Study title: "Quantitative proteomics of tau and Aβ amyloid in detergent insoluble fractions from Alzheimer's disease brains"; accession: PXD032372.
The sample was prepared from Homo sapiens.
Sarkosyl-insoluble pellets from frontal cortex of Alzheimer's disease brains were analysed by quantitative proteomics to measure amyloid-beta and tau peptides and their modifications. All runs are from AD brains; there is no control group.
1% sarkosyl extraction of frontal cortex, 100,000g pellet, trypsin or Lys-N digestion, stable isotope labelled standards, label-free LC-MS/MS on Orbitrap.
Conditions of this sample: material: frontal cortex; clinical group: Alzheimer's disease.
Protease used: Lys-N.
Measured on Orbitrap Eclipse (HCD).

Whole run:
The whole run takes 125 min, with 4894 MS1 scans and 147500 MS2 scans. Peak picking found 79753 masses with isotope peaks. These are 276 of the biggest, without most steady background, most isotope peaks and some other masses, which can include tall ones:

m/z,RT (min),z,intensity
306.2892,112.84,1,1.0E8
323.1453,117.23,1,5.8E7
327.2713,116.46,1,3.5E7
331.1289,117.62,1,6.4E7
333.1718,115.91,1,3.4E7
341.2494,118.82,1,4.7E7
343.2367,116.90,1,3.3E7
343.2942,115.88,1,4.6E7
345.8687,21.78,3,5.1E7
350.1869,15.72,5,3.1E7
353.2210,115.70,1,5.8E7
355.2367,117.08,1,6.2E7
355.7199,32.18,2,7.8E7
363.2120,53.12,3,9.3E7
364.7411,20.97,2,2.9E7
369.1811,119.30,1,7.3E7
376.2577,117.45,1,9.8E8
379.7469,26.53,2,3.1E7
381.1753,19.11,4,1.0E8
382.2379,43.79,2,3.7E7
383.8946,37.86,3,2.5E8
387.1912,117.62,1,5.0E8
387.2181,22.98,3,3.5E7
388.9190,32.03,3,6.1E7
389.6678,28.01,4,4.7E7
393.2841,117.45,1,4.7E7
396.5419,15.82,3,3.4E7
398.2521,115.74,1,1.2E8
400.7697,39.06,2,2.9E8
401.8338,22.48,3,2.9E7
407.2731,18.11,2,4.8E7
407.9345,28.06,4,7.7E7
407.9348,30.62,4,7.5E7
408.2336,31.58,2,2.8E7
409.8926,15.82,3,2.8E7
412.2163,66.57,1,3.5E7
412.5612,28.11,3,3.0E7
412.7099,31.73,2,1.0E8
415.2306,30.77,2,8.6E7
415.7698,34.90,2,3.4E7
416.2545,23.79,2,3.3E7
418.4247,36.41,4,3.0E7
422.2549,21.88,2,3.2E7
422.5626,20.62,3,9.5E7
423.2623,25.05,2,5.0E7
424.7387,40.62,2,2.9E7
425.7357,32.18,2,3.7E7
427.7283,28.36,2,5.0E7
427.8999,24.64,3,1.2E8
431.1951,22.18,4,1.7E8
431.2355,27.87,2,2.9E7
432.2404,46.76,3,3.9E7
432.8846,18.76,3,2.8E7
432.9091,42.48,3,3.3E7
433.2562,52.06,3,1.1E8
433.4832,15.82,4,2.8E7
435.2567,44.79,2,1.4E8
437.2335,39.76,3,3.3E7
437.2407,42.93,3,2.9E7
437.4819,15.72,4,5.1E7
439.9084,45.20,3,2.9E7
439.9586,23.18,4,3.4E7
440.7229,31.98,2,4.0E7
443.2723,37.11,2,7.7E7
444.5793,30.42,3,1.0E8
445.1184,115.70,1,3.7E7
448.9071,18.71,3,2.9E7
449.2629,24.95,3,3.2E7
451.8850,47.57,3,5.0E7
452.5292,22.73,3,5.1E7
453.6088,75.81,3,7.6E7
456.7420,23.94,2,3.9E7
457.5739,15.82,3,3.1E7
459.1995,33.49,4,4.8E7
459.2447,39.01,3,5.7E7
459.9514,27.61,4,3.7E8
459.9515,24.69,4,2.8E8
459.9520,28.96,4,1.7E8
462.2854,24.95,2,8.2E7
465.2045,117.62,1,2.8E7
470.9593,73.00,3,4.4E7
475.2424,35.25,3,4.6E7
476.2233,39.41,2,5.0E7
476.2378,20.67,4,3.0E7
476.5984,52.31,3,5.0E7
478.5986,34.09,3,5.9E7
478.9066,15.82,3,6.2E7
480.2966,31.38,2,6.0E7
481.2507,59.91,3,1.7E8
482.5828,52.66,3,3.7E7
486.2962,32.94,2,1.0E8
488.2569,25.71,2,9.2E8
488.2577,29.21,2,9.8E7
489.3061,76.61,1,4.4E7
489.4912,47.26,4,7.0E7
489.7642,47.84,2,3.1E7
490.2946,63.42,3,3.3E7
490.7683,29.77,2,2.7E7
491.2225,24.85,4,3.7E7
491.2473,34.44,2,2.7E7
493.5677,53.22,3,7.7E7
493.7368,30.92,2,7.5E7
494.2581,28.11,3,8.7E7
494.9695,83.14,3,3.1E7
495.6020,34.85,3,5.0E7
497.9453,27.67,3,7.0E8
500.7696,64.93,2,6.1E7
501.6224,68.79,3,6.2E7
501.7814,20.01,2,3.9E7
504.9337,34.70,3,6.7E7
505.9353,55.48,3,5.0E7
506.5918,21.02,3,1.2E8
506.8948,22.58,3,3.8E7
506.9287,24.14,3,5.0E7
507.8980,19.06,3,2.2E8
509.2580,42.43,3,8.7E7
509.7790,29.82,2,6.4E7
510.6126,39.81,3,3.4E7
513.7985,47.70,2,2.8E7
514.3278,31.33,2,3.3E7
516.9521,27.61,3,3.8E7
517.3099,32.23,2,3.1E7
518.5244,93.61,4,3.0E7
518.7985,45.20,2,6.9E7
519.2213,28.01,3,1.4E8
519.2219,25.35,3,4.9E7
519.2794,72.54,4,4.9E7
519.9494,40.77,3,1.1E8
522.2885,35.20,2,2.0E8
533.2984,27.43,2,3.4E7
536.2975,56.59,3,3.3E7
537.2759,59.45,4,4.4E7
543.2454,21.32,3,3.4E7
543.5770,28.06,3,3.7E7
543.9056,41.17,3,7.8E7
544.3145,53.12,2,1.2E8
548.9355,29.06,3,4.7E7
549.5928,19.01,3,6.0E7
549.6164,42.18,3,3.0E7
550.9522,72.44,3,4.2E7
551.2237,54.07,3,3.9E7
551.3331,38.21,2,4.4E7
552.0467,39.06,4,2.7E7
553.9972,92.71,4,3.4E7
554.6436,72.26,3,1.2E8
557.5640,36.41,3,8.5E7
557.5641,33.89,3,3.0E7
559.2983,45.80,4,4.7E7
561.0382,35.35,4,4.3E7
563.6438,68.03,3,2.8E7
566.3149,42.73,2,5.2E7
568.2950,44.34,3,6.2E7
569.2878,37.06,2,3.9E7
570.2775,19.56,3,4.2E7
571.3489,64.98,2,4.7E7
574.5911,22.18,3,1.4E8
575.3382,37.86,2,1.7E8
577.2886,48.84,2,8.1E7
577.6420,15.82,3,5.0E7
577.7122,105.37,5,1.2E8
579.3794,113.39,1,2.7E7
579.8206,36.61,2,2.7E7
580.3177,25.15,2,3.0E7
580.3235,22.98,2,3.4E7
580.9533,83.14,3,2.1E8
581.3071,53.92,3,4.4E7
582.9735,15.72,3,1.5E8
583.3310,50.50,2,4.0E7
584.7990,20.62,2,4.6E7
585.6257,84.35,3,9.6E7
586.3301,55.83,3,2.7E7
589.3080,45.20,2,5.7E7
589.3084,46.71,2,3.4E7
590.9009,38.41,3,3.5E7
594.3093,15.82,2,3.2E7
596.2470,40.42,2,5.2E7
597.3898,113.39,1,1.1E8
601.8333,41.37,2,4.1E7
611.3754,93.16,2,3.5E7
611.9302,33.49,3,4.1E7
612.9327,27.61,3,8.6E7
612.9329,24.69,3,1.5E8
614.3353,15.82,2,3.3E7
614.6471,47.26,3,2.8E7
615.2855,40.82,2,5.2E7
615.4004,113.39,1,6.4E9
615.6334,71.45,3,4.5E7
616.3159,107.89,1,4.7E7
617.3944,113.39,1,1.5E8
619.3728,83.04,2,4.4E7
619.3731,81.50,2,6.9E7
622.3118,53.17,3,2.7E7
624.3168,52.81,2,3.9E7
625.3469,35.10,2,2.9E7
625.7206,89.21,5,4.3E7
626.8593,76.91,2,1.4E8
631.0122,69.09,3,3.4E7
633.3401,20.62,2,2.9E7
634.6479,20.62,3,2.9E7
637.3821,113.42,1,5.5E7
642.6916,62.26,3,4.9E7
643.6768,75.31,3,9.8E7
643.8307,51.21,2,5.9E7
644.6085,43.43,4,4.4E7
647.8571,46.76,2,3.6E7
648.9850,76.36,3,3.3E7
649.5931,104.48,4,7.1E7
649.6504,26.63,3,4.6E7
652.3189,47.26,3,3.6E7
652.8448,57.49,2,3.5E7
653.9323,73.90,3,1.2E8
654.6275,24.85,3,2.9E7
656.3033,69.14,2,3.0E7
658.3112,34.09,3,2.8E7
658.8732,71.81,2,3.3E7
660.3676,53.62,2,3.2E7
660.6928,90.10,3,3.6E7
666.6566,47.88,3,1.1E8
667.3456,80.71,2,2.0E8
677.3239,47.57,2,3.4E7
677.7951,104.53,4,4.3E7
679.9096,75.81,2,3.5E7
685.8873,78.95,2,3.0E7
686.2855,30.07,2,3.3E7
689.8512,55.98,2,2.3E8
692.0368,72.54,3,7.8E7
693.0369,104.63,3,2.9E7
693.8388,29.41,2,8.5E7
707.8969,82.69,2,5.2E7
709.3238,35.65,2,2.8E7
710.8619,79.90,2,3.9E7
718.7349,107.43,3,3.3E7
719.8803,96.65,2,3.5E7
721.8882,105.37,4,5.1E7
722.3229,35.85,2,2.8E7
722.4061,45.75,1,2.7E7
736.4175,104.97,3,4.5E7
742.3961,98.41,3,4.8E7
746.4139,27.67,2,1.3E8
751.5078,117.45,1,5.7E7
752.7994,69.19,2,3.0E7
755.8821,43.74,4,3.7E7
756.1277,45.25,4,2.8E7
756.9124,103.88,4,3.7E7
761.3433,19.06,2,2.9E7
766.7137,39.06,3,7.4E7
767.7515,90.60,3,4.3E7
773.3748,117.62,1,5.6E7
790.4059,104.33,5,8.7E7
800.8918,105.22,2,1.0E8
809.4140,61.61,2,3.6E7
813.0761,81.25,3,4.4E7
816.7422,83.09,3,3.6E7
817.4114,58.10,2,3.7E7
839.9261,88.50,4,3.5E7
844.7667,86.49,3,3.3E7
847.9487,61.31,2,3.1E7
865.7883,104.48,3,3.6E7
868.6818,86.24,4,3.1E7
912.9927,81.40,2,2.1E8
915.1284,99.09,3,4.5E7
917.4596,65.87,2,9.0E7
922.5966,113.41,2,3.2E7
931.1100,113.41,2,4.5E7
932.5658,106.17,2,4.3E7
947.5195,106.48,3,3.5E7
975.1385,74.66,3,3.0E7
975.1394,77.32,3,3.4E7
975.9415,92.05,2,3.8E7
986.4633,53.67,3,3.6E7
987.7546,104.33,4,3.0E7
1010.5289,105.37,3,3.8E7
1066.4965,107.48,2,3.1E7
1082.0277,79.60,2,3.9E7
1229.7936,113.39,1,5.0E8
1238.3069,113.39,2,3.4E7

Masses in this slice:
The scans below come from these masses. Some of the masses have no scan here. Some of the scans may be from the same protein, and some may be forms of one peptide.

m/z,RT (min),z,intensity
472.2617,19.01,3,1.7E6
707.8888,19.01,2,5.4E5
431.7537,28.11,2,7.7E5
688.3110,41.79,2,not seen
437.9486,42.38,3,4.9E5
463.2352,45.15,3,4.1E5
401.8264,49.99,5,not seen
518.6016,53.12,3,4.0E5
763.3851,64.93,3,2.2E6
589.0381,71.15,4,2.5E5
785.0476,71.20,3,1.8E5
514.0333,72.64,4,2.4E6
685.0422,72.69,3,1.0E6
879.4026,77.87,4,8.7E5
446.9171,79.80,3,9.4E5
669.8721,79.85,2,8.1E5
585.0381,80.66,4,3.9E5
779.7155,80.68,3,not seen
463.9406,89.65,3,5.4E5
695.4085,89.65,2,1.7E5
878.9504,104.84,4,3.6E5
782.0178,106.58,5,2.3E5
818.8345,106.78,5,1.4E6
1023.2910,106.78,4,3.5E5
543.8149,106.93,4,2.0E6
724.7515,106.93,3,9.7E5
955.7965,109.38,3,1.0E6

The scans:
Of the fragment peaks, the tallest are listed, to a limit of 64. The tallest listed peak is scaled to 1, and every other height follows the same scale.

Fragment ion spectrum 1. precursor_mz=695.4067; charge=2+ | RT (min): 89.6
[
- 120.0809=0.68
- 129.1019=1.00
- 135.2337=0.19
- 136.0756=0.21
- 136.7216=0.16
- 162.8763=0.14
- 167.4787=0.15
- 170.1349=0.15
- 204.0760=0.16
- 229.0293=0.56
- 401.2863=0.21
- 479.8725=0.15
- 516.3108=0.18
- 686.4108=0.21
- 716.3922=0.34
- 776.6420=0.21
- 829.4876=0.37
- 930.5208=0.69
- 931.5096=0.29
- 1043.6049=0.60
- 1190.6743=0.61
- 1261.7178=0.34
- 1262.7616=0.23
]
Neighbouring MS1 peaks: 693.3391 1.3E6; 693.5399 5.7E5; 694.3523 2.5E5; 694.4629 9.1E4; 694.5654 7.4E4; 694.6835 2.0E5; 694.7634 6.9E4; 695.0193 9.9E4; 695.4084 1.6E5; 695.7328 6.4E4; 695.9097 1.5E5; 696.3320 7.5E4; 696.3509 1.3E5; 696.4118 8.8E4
Marked peaks:
401.2863  y(3)
516.3108  y(4)
716.3922  y(6)
829.4876  y(7)
930.5208  y(8)
1043.6049  y(9)
1190.6743  y(10)
1261.7178  y(11)
686.4108  parent-H2O++
120.0809  immonium F
Interpretation: KAFLTLAEDILR - confident, 99%
From: Ras-related protein Rab-10 (RAB10, P61026)

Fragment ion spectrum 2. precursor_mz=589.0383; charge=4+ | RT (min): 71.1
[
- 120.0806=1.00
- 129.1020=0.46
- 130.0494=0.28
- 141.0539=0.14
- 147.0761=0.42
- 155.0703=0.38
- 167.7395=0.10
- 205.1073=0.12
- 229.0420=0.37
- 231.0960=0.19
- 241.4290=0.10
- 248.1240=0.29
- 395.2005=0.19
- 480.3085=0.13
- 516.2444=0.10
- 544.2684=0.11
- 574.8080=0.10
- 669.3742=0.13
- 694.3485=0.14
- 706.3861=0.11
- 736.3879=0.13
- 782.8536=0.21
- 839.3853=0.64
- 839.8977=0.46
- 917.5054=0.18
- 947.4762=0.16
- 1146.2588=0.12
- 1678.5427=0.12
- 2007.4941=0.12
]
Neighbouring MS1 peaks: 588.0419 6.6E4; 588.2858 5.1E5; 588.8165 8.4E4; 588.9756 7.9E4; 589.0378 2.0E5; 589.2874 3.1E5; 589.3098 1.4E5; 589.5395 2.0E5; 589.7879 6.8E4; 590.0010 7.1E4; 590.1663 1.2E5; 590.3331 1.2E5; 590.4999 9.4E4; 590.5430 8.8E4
Marked peaks:
147.0761  y(1)
248.1240  y(2)
129.1020  b(2)++
782.8536  b(14)++
839.3853  b(15)++
130.0494  y(1)-NH3
231.0960  y(2)-NH3
120.0806  immonium F
Interpretation: KKGDTFSC(cam)M(ox)VGHEALPLAFTQ - probable, 90%
From: Immunoglobulin heavy constant alpha 1 (IGHA1, P01876)

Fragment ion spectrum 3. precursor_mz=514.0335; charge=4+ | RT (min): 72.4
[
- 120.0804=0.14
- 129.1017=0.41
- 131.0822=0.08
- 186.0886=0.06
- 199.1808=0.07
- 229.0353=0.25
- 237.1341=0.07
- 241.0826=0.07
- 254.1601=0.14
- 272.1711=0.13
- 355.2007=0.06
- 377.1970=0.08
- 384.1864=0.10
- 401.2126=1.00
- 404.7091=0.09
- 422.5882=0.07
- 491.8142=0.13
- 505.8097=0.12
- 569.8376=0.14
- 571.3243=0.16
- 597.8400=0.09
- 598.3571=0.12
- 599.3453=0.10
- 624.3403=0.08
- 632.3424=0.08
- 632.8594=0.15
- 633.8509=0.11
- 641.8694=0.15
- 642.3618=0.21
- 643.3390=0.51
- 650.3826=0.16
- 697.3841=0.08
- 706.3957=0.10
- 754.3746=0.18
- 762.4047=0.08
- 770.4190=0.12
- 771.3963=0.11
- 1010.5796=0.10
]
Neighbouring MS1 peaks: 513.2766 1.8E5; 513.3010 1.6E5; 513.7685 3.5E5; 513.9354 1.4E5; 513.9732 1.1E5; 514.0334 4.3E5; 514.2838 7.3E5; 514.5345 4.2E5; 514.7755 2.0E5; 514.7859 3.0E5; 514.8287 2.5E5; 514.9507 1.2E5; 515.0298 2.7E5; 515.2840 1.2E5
Marked peaks:
401.2126  y(3)
643.3390  y(5)
771.3963  y(6)
505.8097  b(8)++
569.8376  b(9)++
641.8694  b(11)++
770.4190  b(13)++
384.1864  y(3)-NH3
754.3746  y(6)-NH3
377.1970  y(6)-H2O++
632.8594  b(11)-H2O++
697.3841  b(12)-NH3++
186.0886  internal QG
254.1601  internal PR
Interpretation: KDVLVRWLQGSQELPRE - probable, 90%
From: Immunoglobulin heavy constant alpha 1 (IGHA1, P01876) (or a close relative)

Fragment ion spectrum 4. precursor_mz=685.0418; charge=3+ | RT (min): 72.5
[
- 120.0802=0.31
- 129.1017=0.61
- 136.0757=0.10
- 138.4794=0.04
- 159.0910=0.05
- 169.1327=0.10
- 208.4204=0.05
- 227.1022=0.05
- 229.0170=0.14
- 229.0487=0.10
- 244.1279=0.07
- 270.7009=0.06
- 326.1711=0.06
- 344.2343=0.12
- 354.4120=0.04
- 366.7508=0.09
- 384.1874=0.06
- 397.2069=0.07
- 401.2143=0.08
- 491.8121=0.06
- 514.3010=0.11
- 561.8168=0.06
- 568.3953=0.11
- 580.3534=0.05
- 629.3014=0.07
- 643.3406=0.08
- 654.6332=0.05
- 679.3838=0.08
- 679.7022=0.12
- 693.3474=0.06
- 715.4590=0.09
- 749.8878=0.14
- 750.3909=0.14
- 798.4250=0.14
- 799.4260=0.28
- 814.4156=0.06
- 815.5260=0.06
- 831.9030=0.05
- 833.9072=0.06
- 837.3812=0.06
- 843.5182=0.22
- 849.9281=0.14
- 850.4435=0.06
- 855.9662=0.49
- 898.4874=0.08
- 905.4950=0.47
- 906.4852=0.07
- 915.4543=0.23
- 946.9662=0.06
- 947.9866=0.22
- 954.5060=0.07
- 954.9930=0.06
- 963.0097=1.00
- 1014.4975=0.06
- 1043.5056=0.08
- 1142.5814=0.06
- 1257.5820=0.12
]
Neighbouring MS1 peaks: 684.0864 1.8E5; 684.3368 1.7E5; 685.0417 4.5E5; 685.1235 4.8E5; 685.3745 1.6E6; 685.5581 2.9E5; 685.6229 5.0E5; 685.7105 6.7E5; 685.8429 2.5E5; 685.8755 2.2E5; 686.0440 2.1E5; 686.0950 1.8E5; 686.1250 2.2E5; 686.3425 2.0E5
Marked peaks:
401.2143  y(3)
514.3010  y(4)
643.3406  y(5)
915.4543  y(8)
1043.5056  y(9)
749.8878  y(12)++
799.4260  y(13)++
855.9662  y(14)++
905.4950  y(15)++
963.0097  y(16)++
244.1279  b(2)
384.1874  y(3)-NH3
954.5060  y(16)-NH3++
227.1022  b(2)-NH3
326.1711  b(3)-NH3
159.0910  immonium W
750.3909  y(12)++ M+1
Interpretation: KDVLVRWLQGSQELPRE - confident, 99%
From: Immunoglobulin heavy constant alpha 1 (IGHA1, P01876) (or a close relative)
Likely co-fragmented peptide: KRALVFQPVAELKDQTDFEHRIP, charge 4, m/z 685.12; its peaks: b(5) 568.3953, b(6) 715.4590, y(6) 798.4250, b(7) 843.5182, y(8) 1014.4975, y(10) 1257.5820

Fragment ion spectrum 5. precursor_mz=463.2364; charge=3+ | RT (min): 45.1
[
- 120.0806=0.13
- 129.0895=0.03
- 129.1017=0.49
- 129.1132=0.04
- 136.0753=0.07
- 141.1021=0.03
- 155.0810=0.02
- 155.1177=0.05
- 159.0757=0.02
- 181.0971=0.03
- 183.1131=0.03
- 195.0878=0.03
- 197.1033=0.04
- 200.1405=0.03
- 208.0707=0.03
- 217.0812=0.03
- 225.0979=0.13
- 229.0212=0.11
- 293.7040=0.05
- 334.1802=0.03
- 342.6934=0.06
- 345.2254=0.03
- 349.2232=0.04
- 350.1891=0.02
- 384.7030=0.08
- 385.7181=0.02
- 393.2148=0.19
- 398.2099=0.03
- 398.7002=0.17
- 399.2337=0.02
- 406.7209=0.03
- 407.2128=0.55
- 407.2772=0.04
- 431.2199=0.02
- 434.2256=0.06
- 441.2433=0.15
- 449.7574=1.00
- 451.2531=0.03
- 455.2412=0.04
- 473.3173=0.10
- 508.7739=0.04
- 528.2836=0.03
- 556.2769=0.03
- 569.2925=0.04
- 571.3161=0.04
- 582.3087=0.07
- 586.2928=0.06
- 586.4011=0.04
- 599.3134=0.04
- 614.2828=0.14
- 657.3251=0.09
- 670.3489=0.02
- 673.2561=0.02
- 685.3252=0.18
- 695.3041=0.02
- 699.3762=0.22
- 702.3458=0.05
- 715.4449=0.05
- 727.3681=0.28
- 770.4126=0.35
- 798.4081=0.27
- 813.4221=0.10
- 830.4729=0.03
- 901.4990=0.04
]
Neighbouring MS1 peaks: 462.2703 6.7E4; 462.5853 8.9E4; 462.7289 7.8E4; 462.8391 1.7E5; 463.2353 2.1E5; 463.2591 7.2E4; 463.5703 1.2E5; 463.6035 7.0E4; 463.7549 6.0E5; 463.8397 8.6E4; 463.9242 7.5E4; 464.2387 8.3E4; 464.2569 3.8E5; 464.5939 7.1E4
Marked peaks:
345.2254  y(3)
473.3173  y(4)
586.4011  y(5)
293.7040  y(5)++
715.4449  y(6)
830.4729  y(7)
901.4990  y(8)
451.2531  y(8)++
508.7739  y(9)++
582.3087  y(10)++
434.2256  y(11)+++
225.0979  b(2)
673.2561  b(6)
349.2232  y(6)-H2O++
197.1033  a(2)
120.0806  immonium F
129.1132  immonium R
Interpretation: SHFDADEIKRLG - probable, 90%
From: Calcineurin subunit B type 1 (PPP3R1, P63098)

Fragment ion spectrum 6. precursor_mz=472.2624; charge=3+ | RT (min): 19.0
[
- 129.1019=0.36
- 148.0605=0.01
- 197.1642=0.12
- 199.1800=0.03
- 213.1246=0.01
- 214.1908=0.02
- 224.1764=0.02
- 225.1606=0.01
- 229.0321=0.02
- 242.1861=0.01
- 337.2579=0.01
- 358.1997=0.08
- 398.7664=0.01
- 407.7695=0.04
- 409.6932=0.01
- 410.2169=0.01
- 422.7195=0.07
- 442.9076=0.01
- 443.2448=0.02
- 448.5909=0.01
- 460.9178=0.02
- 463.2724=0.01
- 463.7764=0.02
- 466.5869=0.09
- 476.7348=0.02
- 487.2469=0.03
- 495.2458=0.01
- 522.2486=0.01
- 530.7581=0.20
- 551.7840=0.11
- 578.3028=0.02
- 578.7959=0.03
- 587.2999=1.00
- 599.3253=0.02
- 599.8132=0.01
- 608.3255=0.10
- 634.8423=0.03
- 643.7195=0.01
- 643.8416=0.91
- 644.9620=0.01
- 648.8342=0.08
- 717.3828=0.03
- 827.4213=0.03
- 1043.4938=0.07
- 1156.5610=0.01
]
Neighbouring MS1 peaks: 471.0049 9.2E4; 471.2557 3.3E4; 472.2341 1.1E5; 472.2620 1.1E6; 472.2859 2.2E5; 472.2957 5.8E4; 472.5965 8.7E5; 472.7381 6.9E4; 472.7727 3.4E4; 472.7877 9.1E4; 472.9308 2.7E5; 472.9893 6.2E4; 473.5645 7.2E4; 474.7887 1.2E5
Marked peaks:
358.1997  y(6)++
422.7195  y(7)++
487.2469  y(8)++
530.7581  y(9)++
587.2999  y(10)++
643.8416  y(11)++
242.1861  b(2)
522.2486  y(9)-NH3++
1156.5610  y(10)-NH3
634.8423  y(11)-H2O++
224.1764  b(2)-H2O
225.1606  b(2)-NH3
337.2579  b(3)-H2O
214.1908  a(2)
466.5869  parent-NH3+++
443.2448  internal ILSE
Interpretation: KILSEEGRRQQA - confident, 99%
From: Voltage-gated potassium channel subunit beta-2 (KCNAB2, Q13303)

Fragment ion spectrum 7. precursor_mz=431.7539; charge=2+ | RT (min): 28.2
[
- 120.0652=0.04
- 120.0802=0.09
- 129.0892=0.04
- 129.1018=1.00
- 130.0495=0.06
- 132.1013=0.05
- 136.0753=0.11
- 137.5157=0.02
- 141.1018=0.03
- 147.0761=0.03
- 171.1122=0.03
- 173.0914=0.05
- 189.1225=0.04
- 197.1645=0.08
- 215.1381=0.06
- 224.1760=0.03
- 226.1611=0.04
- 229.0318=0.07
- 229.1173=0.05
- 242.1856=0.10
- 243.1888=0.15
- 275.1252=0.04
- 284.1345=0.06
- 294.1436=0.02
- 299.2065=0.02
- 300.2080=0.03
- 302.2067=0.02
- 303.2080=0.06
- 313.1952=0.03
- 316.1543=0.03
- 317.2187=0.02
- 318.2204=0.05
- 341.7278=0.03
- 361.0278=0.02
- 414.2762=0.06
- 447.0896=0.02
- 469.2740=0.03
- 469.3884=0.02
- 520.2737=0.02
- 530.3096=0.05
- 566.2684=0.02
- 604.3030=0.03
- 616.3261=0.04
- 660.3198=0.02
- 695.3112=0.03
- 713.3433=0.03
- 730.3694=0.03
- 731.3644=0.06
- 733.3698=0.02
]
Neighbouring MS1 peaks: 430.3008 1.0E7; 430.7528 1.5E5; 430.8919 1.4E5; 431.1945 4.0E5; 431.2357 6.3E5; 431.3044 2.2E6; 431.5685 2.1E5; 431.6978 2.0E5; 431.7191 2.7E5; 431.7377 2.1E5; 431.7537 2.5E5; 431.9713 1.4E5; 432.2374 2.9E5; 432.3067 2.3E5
Marked peaks:
132.1013  y(1)
189.1225  y(2)
302.2067  y(3)
530.3096  y(5)
171.1122  y(2)-H2O
120.0802  immonium F
Interpretation: KGFDILGI - possible, 55%
From: Arginine--tRNA ligase, cytoplasmic (RARS1, P54136), if the peptide is right

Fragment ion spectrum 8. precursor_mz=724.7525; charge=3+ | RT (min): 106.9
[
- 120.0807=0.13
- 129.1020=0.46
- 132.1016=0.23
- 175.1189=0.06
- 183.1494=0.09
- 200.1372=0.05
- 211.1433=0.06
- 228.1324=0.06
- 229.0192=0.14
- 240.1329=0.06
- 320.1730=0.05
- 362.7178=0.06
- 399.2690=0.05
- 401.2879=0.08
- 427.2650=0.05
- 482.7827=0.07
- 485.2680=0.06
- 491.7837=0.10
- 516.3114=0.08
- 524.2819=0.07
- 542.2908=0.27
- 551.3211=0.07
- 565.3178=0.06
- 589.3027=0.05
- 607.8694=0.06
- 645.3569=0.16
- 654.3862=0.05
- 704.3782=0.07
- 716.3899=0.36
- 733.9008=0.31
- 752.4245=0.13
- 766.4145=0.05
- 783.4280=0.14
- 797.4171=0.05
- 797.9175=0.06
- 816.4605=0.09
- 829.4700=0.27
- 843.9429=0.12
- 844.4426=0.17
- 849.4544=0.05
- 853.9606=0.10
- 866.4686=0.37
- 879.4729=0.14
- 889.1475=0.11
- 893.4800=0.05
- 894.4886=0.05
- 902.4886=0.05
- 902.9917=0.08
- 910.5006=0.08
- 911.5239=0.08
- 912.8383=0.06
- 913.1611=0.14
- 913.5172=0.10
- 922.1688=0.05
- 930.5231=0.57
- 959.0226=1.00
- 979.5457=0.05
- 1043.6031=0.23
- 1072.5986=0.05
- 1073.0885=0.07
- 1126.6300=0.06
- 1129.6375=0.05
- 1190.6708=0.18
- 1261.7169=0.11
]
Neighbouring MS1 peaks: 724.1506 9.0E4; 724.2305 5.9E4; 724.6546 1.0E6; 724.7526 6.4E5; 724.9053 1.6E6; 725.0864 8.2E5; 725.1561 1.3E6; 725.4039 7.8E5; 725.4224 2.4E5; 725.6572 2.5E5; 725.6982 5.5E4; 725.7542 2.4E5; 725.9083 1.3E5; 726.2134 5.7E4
Against scan 1, the neutral mass is about 782.44 Da heavier. Shared peaks include that scan's y(3), y(4), y(6), y(7), y(8), y(9), y(10) and y(11).
Marked peaks:
175.1189  y(1)
401.2879  y(3)
516.3114  y(4)
645.3569  y(5)
716.3899  y(6)
829.4700  y(7)
930.5231  y(8)
1043.6031  y(9)
1190.6708  y(10)
1261.7169  y(11)
816.4605  y(14)++
200.1372  b(2)
427.2650  b(4)
654.3862  b(6)
783.4280  b(7)
911.5239  b(8)
491.7837  b(9)++
1129.6375  b(10)
565.3178  b(10)++
524.2819  b(5)-NH3
766.4145  b(7)-NH3
894.4886  b(8)-NH3
482.7827  b(9)-H2O++
399.2690  a(4)
120.0807  immonium F
Interpretation: KANINIEKAFLTLAEDILR - confident, 99%
From: Ras-related protein Rab-10 (RAB10, P61026)
Likely co-fragmented peptide: KEGGLGPLNIPLLADVTRRLSEDYGVL, charge 4, m/z 724.65; its peaks: y(1) 132.1016, b(5) 485.2680, b(6) 542.2908, b(8) 752.4245, b(9) 866.4686, b(10) 979.5457

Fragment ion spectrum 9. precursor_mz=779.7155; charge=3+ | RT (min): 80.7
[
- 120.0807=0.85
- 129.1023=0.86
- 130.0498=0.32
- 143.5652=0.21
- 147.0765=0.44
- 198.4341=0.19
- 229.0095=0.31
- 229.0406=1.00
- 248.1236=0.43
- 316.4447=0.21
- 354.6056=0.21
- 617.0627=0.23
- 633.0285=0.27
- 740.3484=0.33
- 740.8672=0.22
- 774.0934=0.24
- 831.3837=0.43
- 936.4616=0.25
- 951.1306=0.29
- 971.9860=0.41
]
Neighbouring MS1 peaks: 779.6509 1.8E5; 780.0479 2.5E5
Compared with scan 2, this peptide measures about 16.00 Da lighter. Recurring here: scan 2's b(2)++, y(1) and y(2).
Marked peaks:
147.0765  y(1)
248.1236  y(2)
129.1023  b(2)++
936.4616  b(17)++
971.9860  b(18)++
130.0498  y(1)-NH3
120.0807  immonium F
Interpretation: KKGDTFSC(cam)MVGHEALPLAFTQ - probable, 90%
From: Immunoglobulin heavy constant alpha 1 (IGHA1, P01876)

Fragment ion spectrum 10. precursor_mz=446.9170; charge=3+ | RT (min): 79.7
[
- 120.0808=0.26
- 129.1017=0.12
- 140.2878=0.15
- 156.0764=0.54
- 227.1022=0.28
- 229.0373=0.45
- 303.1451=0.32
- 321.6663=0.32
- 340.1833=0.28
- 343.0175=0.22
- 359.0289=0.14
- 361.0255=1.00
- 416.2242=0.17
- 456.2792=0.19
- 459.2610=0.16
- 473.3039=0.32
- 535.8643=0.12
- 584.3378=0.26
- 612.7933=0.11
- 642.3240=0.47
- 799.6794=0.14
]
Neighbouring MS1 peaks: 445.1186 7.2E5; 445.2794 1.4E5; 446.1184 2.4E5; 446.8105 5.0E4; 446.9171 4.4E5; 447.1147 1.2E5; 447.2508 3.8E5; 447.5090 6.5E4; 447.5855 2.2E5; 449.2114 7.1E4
Marked peaks:
156.0764  y(1)
303.1451  y(2)
416.2242  y(3)
642.3240  y(5)
321.6663  y(5)++
456.2792  b(4)
584.3378  b(5)
340.1833  b(3)-NH3
227.1022  internal PE
120.0808  immonium F
Interpretation: KVEVQLPELFH - confident, 99%
From: Voltage-gated potassium channel subunit beta-2 (KCNAB2, Q13303)

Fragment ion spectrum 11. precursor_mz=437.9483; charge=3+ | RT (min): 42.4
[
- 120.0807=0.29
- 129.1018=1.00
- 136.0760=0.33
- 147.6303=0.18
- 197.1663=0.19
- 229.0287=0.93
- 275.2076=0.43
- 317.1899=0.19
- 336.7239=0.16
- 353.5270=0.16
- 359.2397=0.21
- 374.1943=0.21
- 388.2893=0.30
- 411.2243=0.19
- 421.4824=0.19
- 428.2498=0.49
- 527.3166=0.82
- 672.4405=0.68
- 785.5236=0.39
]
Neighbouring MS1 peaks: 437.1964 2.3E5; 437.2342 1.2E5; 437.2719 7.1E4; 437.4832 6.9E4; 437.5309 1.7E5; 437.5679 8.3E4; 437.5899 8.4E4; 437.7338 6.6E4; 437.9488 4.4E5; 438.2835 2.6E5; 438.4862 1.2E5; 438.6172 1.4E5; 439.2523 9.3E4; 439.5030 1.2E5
Marked peaks:
275.2076  y(2)
388.2893  y(3)
672.4405  y(6)
336.7239  y(6)++
785.5236  y(7)
428.2498  b(4)
527.3166  b(5)
129.1018  y(1)-H2O
411.2243  b(4)-NH3
Interpretation: KAEVVLGNIIKK - probable, 90%
From: Voltage-gated potassium channel subunit beta-2 (KCNAB2, Q13303)

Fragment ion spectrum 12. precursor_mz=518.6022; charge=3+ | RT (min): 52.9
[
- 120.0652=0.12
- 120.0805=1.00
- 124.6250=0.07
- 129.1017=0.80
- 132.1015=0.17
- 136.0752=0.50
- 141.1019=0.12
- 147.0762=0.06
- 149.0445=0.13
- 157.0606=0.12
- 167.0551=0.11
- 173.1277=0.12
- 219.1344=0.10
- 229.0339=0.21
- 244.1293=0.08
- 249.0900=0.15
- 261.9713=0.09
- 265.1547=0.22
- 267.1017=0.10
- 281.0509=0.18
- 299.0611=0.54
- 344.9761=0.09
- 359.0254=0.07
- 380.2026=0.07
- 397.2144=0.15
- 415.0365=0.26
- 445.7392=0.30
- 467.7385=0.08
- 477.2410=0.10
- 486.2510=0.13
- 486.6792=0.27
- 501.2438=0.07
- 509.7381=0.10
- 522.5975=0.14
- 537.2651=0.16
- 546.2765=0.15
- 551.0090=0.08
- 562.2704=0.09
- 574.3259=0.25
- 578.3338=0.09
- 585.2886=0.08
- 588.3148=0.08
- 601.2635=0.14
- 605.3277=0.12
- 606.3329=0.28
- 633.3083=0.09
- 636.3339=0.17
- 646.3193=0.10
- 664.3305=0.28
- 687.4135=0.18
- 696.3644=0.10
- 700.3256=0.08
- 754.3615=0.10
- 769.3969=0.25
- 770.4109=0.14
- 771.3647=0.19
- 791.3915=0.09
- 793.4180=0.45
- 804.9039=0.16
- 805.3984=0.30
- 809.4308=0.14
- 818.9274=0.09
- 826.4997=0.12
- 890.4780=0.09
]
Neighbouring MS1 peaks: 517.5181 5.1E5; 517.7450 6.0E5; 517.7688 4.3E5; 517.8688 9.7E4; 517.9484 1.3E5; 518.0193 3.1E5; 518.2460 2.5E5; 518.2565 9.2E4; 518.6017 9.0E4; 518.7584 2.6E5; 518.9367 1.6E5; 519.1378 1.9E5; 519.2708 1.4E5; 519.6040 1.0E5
Marked peaks:
132.1015  y(1)
219.1344  y(2)
696.3644  y(6)
793.4180  y(7)
397.2144  y(7)++
890.4780  y(8)
445.7392  y(8)++
664.3305  b(6)
646.3193  b(6)-H2O
636.3339  a(6)
136.0752  immonium Y
Interpretation: KYDSGIPPYSRASL - probable, 90%
From: Voltage-gated potassium channel subunit beta-2 (KCNAB2, Q13303)

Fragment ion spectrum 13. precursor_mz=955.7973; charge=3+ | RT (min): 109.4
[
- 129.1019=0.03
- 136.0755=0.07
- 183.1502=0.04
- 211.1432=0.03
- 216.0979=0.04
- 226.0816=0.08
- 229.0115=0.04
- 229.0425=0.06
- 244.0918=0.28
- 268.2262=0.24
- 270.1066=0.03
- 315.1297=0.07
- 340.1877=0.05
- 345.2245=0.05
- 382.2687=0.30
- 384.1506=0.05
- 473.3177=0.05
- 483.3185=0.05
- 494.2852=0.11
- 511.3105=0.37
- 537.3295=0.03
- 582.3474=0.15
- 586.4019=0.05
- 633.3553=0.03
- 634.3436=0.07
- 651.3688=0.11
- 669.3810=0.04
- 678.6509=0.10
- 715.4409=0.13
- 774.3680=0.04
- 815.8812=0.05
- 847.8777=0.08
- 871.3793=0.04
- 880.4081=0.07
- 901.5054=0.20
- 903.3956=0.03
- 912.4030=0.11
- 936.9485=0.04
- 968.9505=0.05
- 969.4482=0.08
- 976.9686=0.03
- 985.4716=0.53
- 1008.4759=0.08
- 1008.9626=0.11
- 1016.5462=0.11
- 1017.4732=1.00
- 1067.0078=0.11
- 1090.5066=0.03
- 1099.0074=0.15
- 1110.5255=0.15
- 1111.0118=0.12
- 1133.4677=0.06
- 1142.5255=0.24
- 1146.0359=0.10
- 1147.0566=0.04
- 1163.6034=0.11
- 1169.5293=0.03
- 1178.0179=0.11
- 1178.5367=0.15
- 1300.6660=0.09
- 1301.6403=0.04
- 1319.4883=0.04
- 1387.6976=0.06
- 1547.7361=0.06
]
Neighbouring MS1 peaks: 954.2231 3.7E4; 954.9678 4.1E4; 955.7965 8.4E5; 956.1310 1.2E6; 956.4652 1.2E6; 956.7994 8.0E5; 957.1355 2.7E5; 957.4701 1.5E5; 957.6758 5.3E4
Against scan 5, this peptide measures about 1477.68 Da heavier. The peaks in common include scan 5's y(3), y(4), y(5), y(6) and y(8).
Marked peaks:
345.2245  y(3)
473.3177  y(4)
586.4019  y(5)
715.4409  y(6)
901.5054  y(8)
1016.5462  y(9)
1163.6034  y(10)
1300.6660  y(11)
1387.6976  y(12)
1547.7361  y(13)
774.3680  y(13)++
847.8777  y(14)++
912.4030  y(15)++
968.9505  y(16)++
1017.4732  y(17)++
1099.0074  y(18)++
1142.5255  y(19)++
268.2262  b(1)
382.2687  b(2)
511.3105  b(3)
582.3474  b(4)
669.3810  b(5)
815.8812  y(14)-CH4SO++
880.4081  y(15)-CH4SO++
903.3956  y(15)-H2O++
936.9485  y(16)-CH4SO++
985.4716  y(17)-CH4SO++
1008.4759  y(17)-H2O++
1008.9626  y(17)-NH3++
1067.0078  y(18)-CH4SO++
1090.5066  y(18)-NH3++
1110.5255  y(19)-CH4SO++
1169.5293  y(20)-NH3++
494.2852  b(3)-NH3
651.3688  b(5)-H2O
1301.6403  b(10)-NH3
483.3185  a(3)
183.1502  internal PL-CO
211.1432  internal PL
216.0979  internal NE-CO
226.0816  internal NE-H2O
244.0918  internal NE
315.1297  internal NEA
340.1877  internal PLE
136.0755  immonium Y
969.4482  y(16)++ M+1
Interpretation: (myr)-GNEASYPLEM(ox)C(cam)SHFDADEIKRLG - probable, 90%
From: Calcineurin subunit B type 1 (PPP3R1, P63098)

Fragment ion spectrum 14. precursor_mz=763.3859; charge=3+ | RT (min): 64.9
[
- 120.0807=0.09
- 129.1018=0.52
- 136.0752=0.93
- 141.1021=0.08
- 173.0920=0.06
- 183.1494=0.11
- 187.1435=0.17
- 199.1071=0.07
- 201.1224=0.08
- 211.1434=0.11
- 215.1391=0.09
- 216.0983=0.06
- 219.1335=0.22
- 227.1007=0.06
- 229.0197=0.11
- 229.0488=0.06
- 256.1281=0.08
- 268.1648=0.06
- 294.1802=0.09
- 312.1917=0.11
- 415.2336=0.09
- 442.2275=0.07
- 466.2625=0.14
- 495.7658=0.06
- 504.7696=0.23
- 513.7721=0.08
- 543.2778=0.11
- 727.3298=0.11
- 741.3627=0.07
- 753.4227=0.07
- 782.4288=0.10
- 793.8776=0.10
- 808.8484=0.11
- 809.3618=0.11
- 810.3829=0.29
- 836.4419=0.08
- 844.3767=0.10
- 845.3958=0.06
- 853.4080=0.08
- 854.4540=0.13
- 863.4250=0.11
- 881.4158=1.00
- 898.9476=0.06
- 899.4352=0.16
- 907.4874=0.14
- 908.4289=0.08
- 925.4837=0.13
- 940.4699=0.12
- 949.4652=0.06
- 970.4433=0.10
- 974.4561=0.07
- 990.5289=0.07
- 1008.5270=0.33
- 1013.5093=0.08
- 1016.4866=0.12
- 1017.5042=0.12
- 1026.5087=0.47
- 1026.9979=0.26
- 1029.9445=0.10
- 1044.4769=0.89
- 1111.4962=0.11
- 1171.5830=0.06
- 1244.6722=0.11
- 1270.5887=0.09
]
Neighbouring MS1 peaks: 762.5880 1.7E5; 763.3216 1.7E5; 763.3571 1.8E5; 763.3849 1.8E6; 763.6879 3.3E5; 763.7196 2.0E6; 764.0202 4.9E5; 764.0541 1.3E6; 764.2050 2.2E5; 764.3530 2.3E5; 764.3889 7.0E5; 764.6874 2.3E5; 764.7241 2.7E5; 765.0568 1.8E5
Marked peaks:
219.1335  y(2)
1244.6722  y(12)
810.3829  b(7)
881.4158  b(8)
1044.4769  b(9)
793.8776  b(14)++
898.9476  b(16)++
949.4652  b(17)++
201.1224  y(2)-H2O
940.4699  b(17)-H2O++
1026.5087  b(19)-H2O++
1026.9979  b(19)-NH3++
1016.4866  a(9)
173.0920  internal TA
183.1494  internal PL-CO
187.1435  internal LT-CO
199.1071  internal TP
211.1434  internal PL
215.1391  internal LT
227.1007  internal PE
294.1802  internal TPL-H2O
312.1917  internal TPL
442.2275  internal PESK
543.2778  internal PESKT
120.0807  immonium F
136.0752  immonium Y
Interpretation: KTFTC(cam)TAAYPESKTPLTATLS - probable, 90%
From: Immunoglobulin heavy constant alpha 1 (IGHA1, P01876)

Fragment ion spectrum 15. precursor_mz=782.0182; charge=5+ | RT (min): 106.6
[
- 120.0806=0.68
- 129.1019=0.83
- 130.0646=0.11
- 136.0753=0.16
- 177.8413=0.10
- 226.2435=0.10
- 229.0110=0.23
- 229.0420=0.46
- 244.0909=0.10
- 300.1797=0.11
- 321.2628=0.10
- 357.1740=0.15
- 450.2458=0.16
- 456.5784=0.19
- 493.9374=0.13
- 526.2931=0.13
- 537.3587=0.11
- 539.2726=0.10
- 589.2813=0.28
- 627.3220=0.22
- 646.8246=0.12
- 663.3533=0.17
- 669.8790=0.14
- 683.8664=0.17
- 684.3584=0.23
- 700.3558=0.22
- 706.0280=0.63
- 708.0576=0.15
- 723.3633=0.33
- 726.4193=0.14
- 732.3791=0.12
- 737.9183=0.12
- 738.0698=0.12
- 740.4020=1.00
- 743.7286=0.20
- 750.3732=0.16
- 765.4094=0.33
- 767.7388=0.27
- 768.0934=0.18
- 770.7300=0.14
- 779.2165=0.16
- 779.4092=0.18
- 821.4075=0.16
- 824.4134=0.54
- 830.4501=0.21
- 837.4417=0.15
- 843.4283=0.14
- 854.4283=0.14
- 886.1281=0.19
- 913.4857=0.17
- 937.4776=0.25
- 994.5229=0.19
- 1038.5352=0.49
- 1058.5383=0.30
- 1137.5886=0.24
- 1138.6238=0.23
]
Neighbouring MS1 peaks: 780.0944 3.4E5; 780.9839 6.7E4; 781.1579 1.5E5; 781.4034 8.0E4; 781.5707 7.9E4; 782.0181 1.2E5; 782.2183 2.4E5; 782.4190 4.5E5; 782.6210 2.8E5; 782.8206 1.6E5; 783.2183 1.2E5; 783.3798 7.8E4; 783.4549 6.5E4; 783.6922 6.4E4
Marked peaks:
450.2458  y(4)
723.3633  y(6)
824.4134  y(7)
937.4776  y(8)
1038.5352  y(9)
1137.5886  y(10)
627.3220  b(11)++
683.8664  b(12)++
740.4020  b(13)++
493.9374  b(13)+++
526.2931  b(14)+++
1058.5383  b(19)++
706.0280  b(19)+++
743.7286  b(20)+++
886.1281  b(24)+++
830.4501  y(15)-H2O++
244.0909  internal NE
357.1740  internal LNE
120.0806  immonium F
Interpretation: KSGNTFRPEVHLLPPPSEELALNELVTLTC(cam)LARGF - probable, 90%
From: Immunoglobulin heavy constant alpha 1 (IGHA1, P01876) (or a close relative)

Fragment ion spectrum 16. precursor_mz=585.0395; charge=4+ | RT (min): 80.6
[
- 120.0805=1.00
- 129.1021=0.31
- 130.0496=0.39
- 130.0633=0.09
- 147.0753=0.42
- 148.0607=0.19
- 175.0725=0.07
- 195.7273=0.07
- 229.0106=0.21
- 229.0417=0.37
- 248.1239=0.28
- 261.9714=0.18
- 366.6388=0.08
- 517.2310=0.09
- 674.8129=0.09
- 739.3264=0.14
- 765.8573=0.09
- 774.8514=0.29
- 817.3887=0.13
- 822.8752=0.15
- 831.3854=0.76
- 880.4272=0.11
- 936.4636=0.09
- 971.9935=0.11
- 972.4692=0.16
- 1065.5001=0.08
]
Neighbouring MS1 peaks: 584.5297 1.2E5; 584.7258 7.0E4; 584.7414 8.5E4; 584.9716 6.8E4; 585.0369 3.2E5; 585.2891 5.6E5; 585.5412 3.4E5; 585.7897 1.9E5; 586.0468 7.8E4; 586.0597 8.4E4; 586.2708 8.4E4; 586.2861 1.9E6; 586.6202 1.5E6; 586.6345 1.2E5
The same neutral mass as scan 9, at another charge and at about the same time. Recurring here: scan 9's b(2)++, b(17)++, b(18)++, y(1) and y(2).
Marked peaks:
147.0753  y(1)
248.1239  y(2)
129.1021  b(2)++
674.8129  b(12)++
739.3264  b(13)++
774.8514  b(14)++
831.3854  b(15)++
936.4636  b(17)++
971.9935  b(18)++
130.0496  y(1)-NH3
765.8573  b(14)-H2O++
822.8752  b(15)-NH3++
120.0805  immonium F
Interpretation: KKGDTFSC(cam)MVGHEALPLAFTQ - probable, 90%
From: Immunoglobulin heavy constant alpha 1 (IGHA1, P01876)

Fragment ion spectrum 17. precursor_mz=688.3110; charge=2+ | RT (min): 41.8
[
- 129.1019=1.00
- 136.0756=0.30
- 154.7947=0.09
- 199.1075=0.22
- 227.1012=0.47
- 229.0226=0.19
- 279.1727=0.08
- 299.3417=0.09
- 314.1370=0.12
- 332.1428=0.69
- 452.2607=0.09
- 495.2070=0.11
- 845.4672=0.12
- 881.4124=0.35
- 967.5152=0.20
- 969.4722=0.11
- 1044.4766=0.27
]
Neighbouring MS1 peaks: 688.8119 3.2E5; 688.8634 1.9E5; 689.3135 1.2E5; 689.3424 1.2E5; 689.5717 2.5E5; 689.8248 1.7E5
Compared with scan 14, the neutral mass is about 912.53 Da lighter. The peaks in common include that scan's b(8) and b(9). Shifted by that mass: that scan's y(12) to 332.1428 (y(3) here).
Marked peaks:
332.1428  y(3)
495.2070  y(4)
881.4124  b(8)
1044.4766  b(9)
314.1370  y(3)-H2O
199.1075  internal PE-CO
227.1012  internal PE
136.0756  immonium Y
Interpretation: KTFTC(cam)TAAYPES - possible, 60%
From: Immunoglobulin heavy constant alpha 1 (IGHA1, P01876), if the peptide is right

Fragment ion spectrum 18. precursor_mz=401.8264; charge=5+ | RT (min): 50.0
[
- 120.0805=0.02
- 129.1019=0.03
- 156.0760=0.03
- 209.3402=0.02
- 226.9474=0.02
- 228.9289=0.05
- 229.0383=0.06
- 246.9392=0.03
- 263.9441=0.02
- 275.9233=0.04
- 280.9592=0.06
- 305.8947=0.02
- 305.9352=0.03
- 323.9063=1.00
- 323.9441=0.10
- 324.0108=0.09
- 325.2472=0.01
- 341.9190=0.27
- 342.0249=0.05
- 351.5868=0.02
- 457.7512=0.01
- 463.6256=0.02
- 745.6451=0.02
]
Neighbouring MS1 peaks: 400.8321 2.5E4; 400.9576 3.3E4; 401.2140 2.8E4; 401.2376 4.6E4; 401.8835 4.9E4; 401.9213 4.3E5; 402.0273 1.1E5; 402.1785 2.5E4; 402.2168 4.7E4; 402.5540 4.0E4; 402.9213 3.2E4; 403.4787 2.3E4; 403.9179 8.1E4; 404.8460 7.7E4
Marked peaks: none
Interpretation: none found

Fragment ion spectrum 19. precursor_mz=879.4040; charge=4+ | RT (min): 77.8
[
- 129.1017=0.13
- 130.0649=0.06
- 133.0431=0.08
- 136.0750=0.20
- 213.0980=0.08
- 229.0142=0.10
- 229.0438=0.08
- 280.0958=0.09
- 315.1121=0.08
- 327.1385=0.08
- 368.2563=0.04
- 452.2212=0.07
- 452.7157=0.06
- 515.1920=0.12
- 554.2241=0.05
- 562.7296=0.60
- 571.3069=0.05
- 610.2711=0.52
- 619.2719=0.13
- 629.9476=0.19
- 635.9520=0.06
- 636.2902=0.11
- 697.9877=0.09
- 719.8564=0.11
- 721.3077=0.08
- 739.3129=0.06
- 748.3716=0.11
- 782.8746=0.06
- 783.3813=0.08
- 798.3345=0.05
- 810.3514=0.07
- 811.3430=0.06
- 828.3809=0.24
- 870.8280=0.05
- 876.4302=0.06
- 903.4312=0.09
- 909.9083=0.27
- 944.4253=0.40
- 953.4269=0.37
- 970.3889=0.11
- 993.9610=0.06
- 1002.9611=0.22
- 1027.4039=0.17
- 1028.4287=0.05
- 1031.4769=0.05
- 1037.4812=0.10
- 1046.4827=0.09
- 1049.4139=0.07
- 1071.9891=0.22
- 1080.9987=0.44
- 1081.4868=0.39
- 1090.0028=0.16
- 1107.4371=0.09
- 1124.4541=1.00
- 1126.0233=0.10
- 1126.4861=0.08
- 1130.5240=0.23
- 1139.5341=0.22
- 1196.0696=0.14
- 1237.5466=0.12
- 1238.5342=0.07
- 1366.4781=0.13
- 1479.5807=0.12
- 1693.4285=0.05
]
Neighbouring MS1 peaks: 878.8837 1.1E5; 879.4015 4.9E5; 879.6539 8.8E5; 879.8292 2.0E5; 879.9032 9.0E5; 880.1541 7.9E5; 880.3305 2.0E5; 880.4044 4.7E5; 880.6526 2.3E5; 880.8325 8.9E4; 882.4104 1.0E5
Marked peaks:
213.0980  y(2)
327.1385  y(3)
610.2711  y(5)
739.3129  y(6)
810.3514  y(7)
970.3889  y(8)
1027.4039  y(9)
1124.4541  y(10)
562.7296  y(10)++
1237.5466  y(11)
619.2719  y(11)++
719.8564  b(13)++
748.3716  b(14)++
828.3809  b(15)++
909.9083  b(16)++
953.4269  b(17)++
635.9520  b(17)+++
1002.9611  b(18)++
1046.4827  b(19)++
697.9877  b(19)+++
1090.0028  b(20)++
1139.5341  b(21)++
1196.0696  b(22)++
721.3077  y(6)-H2O
1107.4371  y(10)-NH3
554.2241  y(10)-NH3++
944.4253  b(17)-H2O++
993.9610  b(18)-H2O++
1037.4812  b(19)-H2O++
1080.9987  b(20)-H2O++
1081.4868  b(20)-NH3++
1130.5240  b(21)-H2O++
315.1121  internal PGC(cam)
515.1920  internal PGC(cam)AE
133.0431  immonium C(cam)
136.0750  immonium Y
636.2902  b(17)+++ M+1
Interpretation: KSAVQGPPERDLC(cam)GC(cam)YSVSSVLPGC(cam)AEPWNHG - confident, 99%
From: Immunoglobulin heavy constant alpha 1 (IGHA1, P01876)

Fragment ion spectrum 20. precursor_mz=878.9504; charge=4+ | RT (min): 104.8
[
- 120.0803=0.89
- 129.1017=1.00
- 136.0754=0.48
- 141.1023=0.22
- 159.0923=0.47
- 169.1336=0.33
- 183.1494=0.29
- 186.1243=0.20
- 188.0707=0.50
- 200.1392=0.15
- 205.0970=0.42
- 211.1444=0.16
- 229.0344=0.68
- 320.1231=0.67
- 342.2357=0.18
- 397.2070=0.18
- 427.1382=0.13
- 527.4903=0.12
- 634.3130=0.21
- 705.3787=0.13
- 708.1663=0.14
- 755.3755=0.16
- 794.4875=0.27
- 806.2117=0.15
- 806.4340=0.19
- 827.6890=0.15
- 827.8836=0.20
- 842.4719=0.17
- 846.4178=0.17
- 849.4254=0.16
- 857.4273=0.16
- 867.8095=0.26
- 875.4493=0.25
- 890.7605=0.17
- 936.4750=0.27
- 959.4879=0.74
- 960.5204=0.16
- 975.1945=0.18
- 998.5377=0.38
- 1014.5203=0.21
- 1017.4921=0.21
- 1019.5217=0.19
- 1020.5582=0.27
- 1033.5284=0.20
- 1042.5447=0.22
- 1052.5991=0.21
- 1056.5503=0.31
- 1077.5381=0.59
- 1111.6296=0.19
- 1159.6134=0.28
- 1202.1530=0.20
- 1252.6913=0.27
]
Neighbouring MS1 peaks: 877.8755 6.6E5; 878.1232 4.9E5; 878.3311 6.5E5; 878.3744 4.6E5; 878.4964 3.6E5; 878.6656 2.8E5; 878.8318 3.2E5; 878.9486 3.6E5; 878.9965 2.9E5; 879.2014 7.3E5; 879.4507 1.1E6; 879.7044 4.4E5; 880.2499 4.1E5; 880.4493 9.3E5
Marked peaks:
205.0970  y(1)
320.1231  y(2)
846.4178  y(7)
959.4879  y(8)
1159.6134  y(10)
1033.5284  y(19)++
1077.5381  b(19)++
998.5377  b(27)+++
120.0803  immonium F
136.0754  immonium Y
159.0923  immonium W
Interpretation: KYLTWASRQEPSQGTTTFAVTSILRVAAEDW - probable, 90%
From: Immunoglobulin heavy constant alpha 1 (IGHA1, P01876)

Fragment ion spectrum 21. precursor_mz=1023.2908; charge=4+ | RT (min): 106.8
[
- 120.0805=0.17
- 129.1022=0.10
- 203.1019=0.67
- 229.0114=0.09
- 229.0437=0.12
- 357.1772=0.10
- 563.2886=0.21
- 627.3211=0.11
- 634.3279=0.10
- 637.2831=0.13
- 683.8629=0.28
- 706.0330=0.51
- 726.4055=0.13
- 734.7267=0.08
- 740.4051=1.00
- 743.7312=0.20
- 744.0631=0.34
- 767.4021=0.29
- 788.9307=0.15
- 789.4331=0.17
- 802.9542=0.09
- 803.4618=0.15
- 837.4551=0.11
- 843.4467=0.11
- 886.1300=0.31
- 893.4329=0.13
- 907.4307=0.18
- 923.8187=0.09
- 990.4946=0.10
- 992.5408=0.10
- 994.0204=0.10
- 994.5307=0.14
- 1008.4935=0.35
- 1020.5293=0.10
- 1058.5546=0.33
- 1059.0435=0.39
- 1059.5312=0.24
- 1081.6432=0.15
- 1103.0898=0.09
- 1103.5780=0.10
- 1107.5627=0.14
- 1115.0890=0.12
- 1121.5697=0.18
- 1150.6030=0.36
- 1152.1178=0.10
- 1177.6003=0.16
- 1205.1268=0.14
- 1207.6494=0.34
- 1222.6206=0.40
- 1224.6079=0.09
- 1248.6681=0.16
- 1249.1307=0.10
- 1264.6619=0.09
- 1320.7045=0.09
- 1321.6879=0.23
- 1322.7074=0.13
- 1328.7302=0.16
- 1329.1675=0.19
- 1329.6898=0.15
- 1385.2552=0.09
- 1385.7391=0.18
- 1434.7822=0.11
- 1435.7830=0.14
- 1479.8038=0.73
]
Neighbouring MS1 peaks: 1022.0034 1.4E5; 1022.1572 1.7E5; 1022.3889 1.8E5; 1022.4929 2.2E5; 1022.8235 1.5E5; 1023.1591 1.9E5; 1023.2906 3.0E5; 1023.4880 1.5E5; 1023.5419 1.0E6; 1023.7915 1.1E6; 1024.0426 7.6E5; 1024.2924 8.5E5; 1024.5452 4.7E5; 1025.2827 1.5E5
Against scan 15, the neutral mass is about 184.08 Da heavier. The peaks in common include that scan's b(11)++, b(12)++, b(13)++, b(19)++, b(19)+++, b(20)+++ and b(24)+++. Shifted by that mass: that scan's y(4) to 634.3279 (y(6) here), y(6) to 907.4307 (y(8) here), y(7) to 1008.4935 (y(9) here), y(8) to 1121.5697 (y(10) here), y(9) to 1222.6206 (y(11) here).
Marked peaks:
203.1019  y(2)
563.2886  y(5)
634.3279  y(6)
907.4307  y(8)
1008.4935  y(9)
1121.5697  y(10)
1222.6206  y(11)
1321.6879  y(12)
1434.7822  y(13)
627.3211  b(11)++
683.8629  b(12)++
1479.8038  b(13)
740.4051  b(13)++
788.9307  b(14)++
837.4551  b(15)++
994.0204  b(18)++
1058.5546  b(19)++
706.0330  b(19)+++
1115.0890  b(20)++
743.7312  b(20)+++
1150.6030  b(21)++
767.4021  b(21)+++
886.1300  b(24)+++
923.8187  b(25)+++
990.4946  y(9)-H2O
1103.5780  y(10)-H2O
1249.1307  y(23)-NH3++
357.1772  internal LNE
637.2831  internal PPPSEE
120.0805  immonium F
744.0631  b(20)+++ M+1
789.4331  b(14)++ M+1
994.5307  b(18)++ M+1
1435.7830  y(13) M+1
Interpretation: KSGNTFRPEVHLLPPPSEELALNELVTLTC(cam)LARGFSP - confident, 99%
From: Immunoglobulin heavy constant alpha 1 (IGHA1, P01876) (or a close relative)

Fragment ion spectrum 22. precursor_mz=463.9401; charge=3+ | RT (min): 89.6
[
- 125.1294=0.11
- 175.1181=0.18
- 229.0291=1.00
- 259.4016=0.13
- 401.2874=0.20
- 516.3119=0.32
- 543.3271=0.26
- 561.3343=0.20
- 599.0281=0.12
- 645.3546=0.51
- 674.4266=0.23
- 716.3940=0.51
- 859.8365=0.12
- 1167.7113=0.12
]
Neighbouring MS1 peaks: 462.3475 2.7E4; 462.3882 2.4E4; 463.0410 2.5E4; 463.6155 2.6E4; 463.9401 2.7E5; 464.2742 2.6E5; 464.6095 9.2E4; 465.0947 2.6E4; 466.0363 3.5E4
Same neutral mass as scan 1, in a different charge state and at about the same time. Recurring here: scan 1's y(3), y(4) and y(6).
Marked peaks:
175.1181  y(1)
401.2874  y(3)
516.3119  y(4)
645.3546  y(5)
716.3940  y(6)
561.3343  b(5)
674.4266  b(6)
543.3271  b(5)-H2O
Interpretation: KAFLTLAEDILR - confident, 99%
From: Ras-related protein Rab-10 (RAB10, P61026)

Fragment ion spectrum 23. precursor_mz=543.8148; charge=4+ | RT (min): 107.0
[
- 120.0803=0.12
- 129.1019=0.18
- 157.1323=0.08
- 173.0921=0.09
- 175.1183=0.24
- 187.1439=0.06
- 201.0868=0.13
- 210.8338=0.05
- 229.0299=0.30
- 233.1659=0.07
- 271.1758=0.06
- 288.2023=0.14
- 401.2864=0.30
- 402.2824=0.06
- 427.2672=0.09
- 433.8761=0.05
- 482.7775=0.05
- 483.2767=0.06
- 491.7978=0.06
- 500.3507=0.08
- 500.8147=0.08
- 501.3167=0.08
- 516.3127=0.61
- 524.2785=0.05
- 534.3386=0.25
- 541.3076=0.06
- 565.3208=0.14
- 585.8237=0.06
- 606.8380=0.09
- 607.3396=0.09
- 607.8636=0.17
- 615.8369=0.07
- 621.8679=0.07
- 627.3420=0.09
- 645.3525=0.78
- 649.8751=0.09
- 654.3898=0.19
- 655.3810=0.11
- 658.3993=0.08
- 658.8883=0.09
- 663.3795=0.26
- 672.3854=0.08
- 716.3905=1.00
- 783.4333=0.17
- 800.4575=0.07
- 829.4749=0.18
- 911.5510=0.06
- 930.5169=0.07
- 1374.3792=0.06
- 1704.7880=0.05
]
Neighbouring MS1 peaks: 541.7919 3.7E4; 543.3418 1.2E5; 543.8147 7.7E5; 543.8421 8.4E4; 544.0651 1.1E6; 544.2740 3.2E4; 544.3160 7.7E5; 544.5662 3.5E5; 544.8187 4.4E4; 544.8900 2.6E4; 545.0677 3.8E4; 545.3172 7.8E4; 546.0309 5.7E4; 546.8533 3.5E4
Same neutral mass as scan 8, in a different charge state and at about the same time. Shared peaks include scan 8's b(10)++, y(1), y(3), y(4), y(5), y(6), y(7) and y(8).
Marked peaks:
175.1183  y(1)
288.2023  y(2)
401.2864  y(3)
516.3127  y(4)
645.3525  y(5)
716.3905  y(6)
829.4749  y(7)
930.5169  y(8)
427.2672  b(4)
541.3076  b(5)
654.3898  b(6)
783.4333  b(7)
565.3208  b(10)++
621.8679  b(11)++
672.3854  b(12)++
271.1758  y(2)-NH3
627.3420  y(5)-H2O
524.2785  b(5)-NH3
482.7775  b(9)-H2O++
483.2767  b(9)-NH3++
663.3795  b(12)-H2O++
173.0921  internal AE-CO
201.0868  internal AE
120.0803  immonium F
Interpretation: KANINIEKAFLTLAEDILR - confident, 99%
From: Ras-related protein Rab-10 (RAB10, P61026)

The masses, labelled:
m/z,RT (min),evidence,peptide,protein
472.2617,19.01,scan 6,KILSEEGRRQQA,KCNAB2
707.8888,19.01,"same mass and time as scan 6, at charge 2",KILSEEGRRQQA,KCNAB2
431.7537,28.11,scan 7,KGFDILGI (uncertain),"RARS1, if the peptide is right"
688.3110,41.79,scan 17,KTFTC(cam)TAAYPES (uncertain),"IGHA1, if the peptide is right"
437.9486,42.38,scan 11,KAEVVLGNIIKK,KCNAB2
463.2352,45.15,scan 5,SHFDADEIKRLG,PPP3R1
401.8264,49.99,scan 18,unlabelled,-
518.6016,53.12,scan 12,KYDSGIPPYSRASL,KCNAB2
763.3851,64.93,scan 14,KTFTC(cam)TAAYPESKTPLTATLS,IGHA1
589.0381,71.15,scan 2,KKGDTFSC(cam)M(ox)VGHEALPLAFTQ,IGHA1
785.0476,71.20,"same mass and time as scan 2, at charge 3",KKGDTFSC(cam)M(ox)VGHEALPLAFTQ,IGHA1
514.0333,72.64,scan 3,KDVLVRWLQGSQELPRE,IGHA1 (or a close relative)
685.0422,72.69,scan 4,KDVLVRWLQGSQELPRE,IGHA1 (or a close relative)
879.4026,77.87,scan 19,KSAVQGPPERDLC(cam)GC(cam)YSVSSVLPGC(cam)AEPWNHG,IGHA1
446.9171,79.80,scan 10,KVEVQLPELFH,KCNAB2
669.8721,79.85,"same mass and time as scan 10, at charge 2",KVEVQLPELFH,KCNAB2
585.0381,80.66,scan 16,KKGDTFSC(cam)MVGHEALPLAFTQ,IGHA1
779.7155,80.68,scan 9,KKGDTFSC(cam)MVGHEALPLAFTQ,IGHA1
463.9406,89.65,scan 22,KAFLTLAEDILR,RAB10
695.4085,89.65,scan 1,KAFLTLAEDILR,RAB10
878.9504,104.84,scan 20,KYLTWASRQEPSQGTTTFAVTSILRVAAEDW,IGHA1
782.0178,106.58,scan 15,KSGNTFRPEVHLLPPPSEELALNELVTLTC(cam)LARGF,IGHA1 (or a close relative)
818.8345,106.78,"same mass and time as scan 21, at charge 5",KSGNTFRPEVHLLPPPSEELALNELVTLTC(cam)LARGFSP,IGHA1 (or a close relative)
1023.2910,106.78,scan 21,KSGNTFRPEVHLLPPPSEELALNELVTLTC(cam)LARGFSP,IGHA1 (or a close relative)
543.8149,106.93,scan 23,KANINIEKAFLTLAEDILR,RAB10
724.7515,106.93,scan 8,KANINIEKAFLTLAEDILR,RAB10
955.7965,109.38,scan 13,(myr)-GNEASYPLEM(ox)C(cam)SHFDADEIKRLG,PPP3R1

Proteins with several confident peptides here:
- Scans 1, 8, 22 and 23: 2 peptides of Ras-related protein Rab-10 (RAB10, P61026). These scans cover residues 154-172 of its 200 residues.
- Scans 2, 3, 4, 9, 14, 15, 16, 19, 20 and 21: 7 peptides of Immunoglobulin heavy constant alpha 1 (IGHA1, P01876). These scans cover residues 168-326 of its 398 residues. 3 of the peptides could also come from a close relative. Scan 17 may belong here too.
- Scans 5 and 13: 2 peptides of Calcineurin subunit B type 1 (PPP3R1, P63098). These scans cover residues 2-24 of its 170 residues.
- Scans 6, 10, 11 and 12: 4 peptides of Voltage-gated potassium channel subunit beta-2 (KCNAB2, Q13303). These scans cover residues 94-105, 224-234, 254-267 and 276-287 of its 367 residues.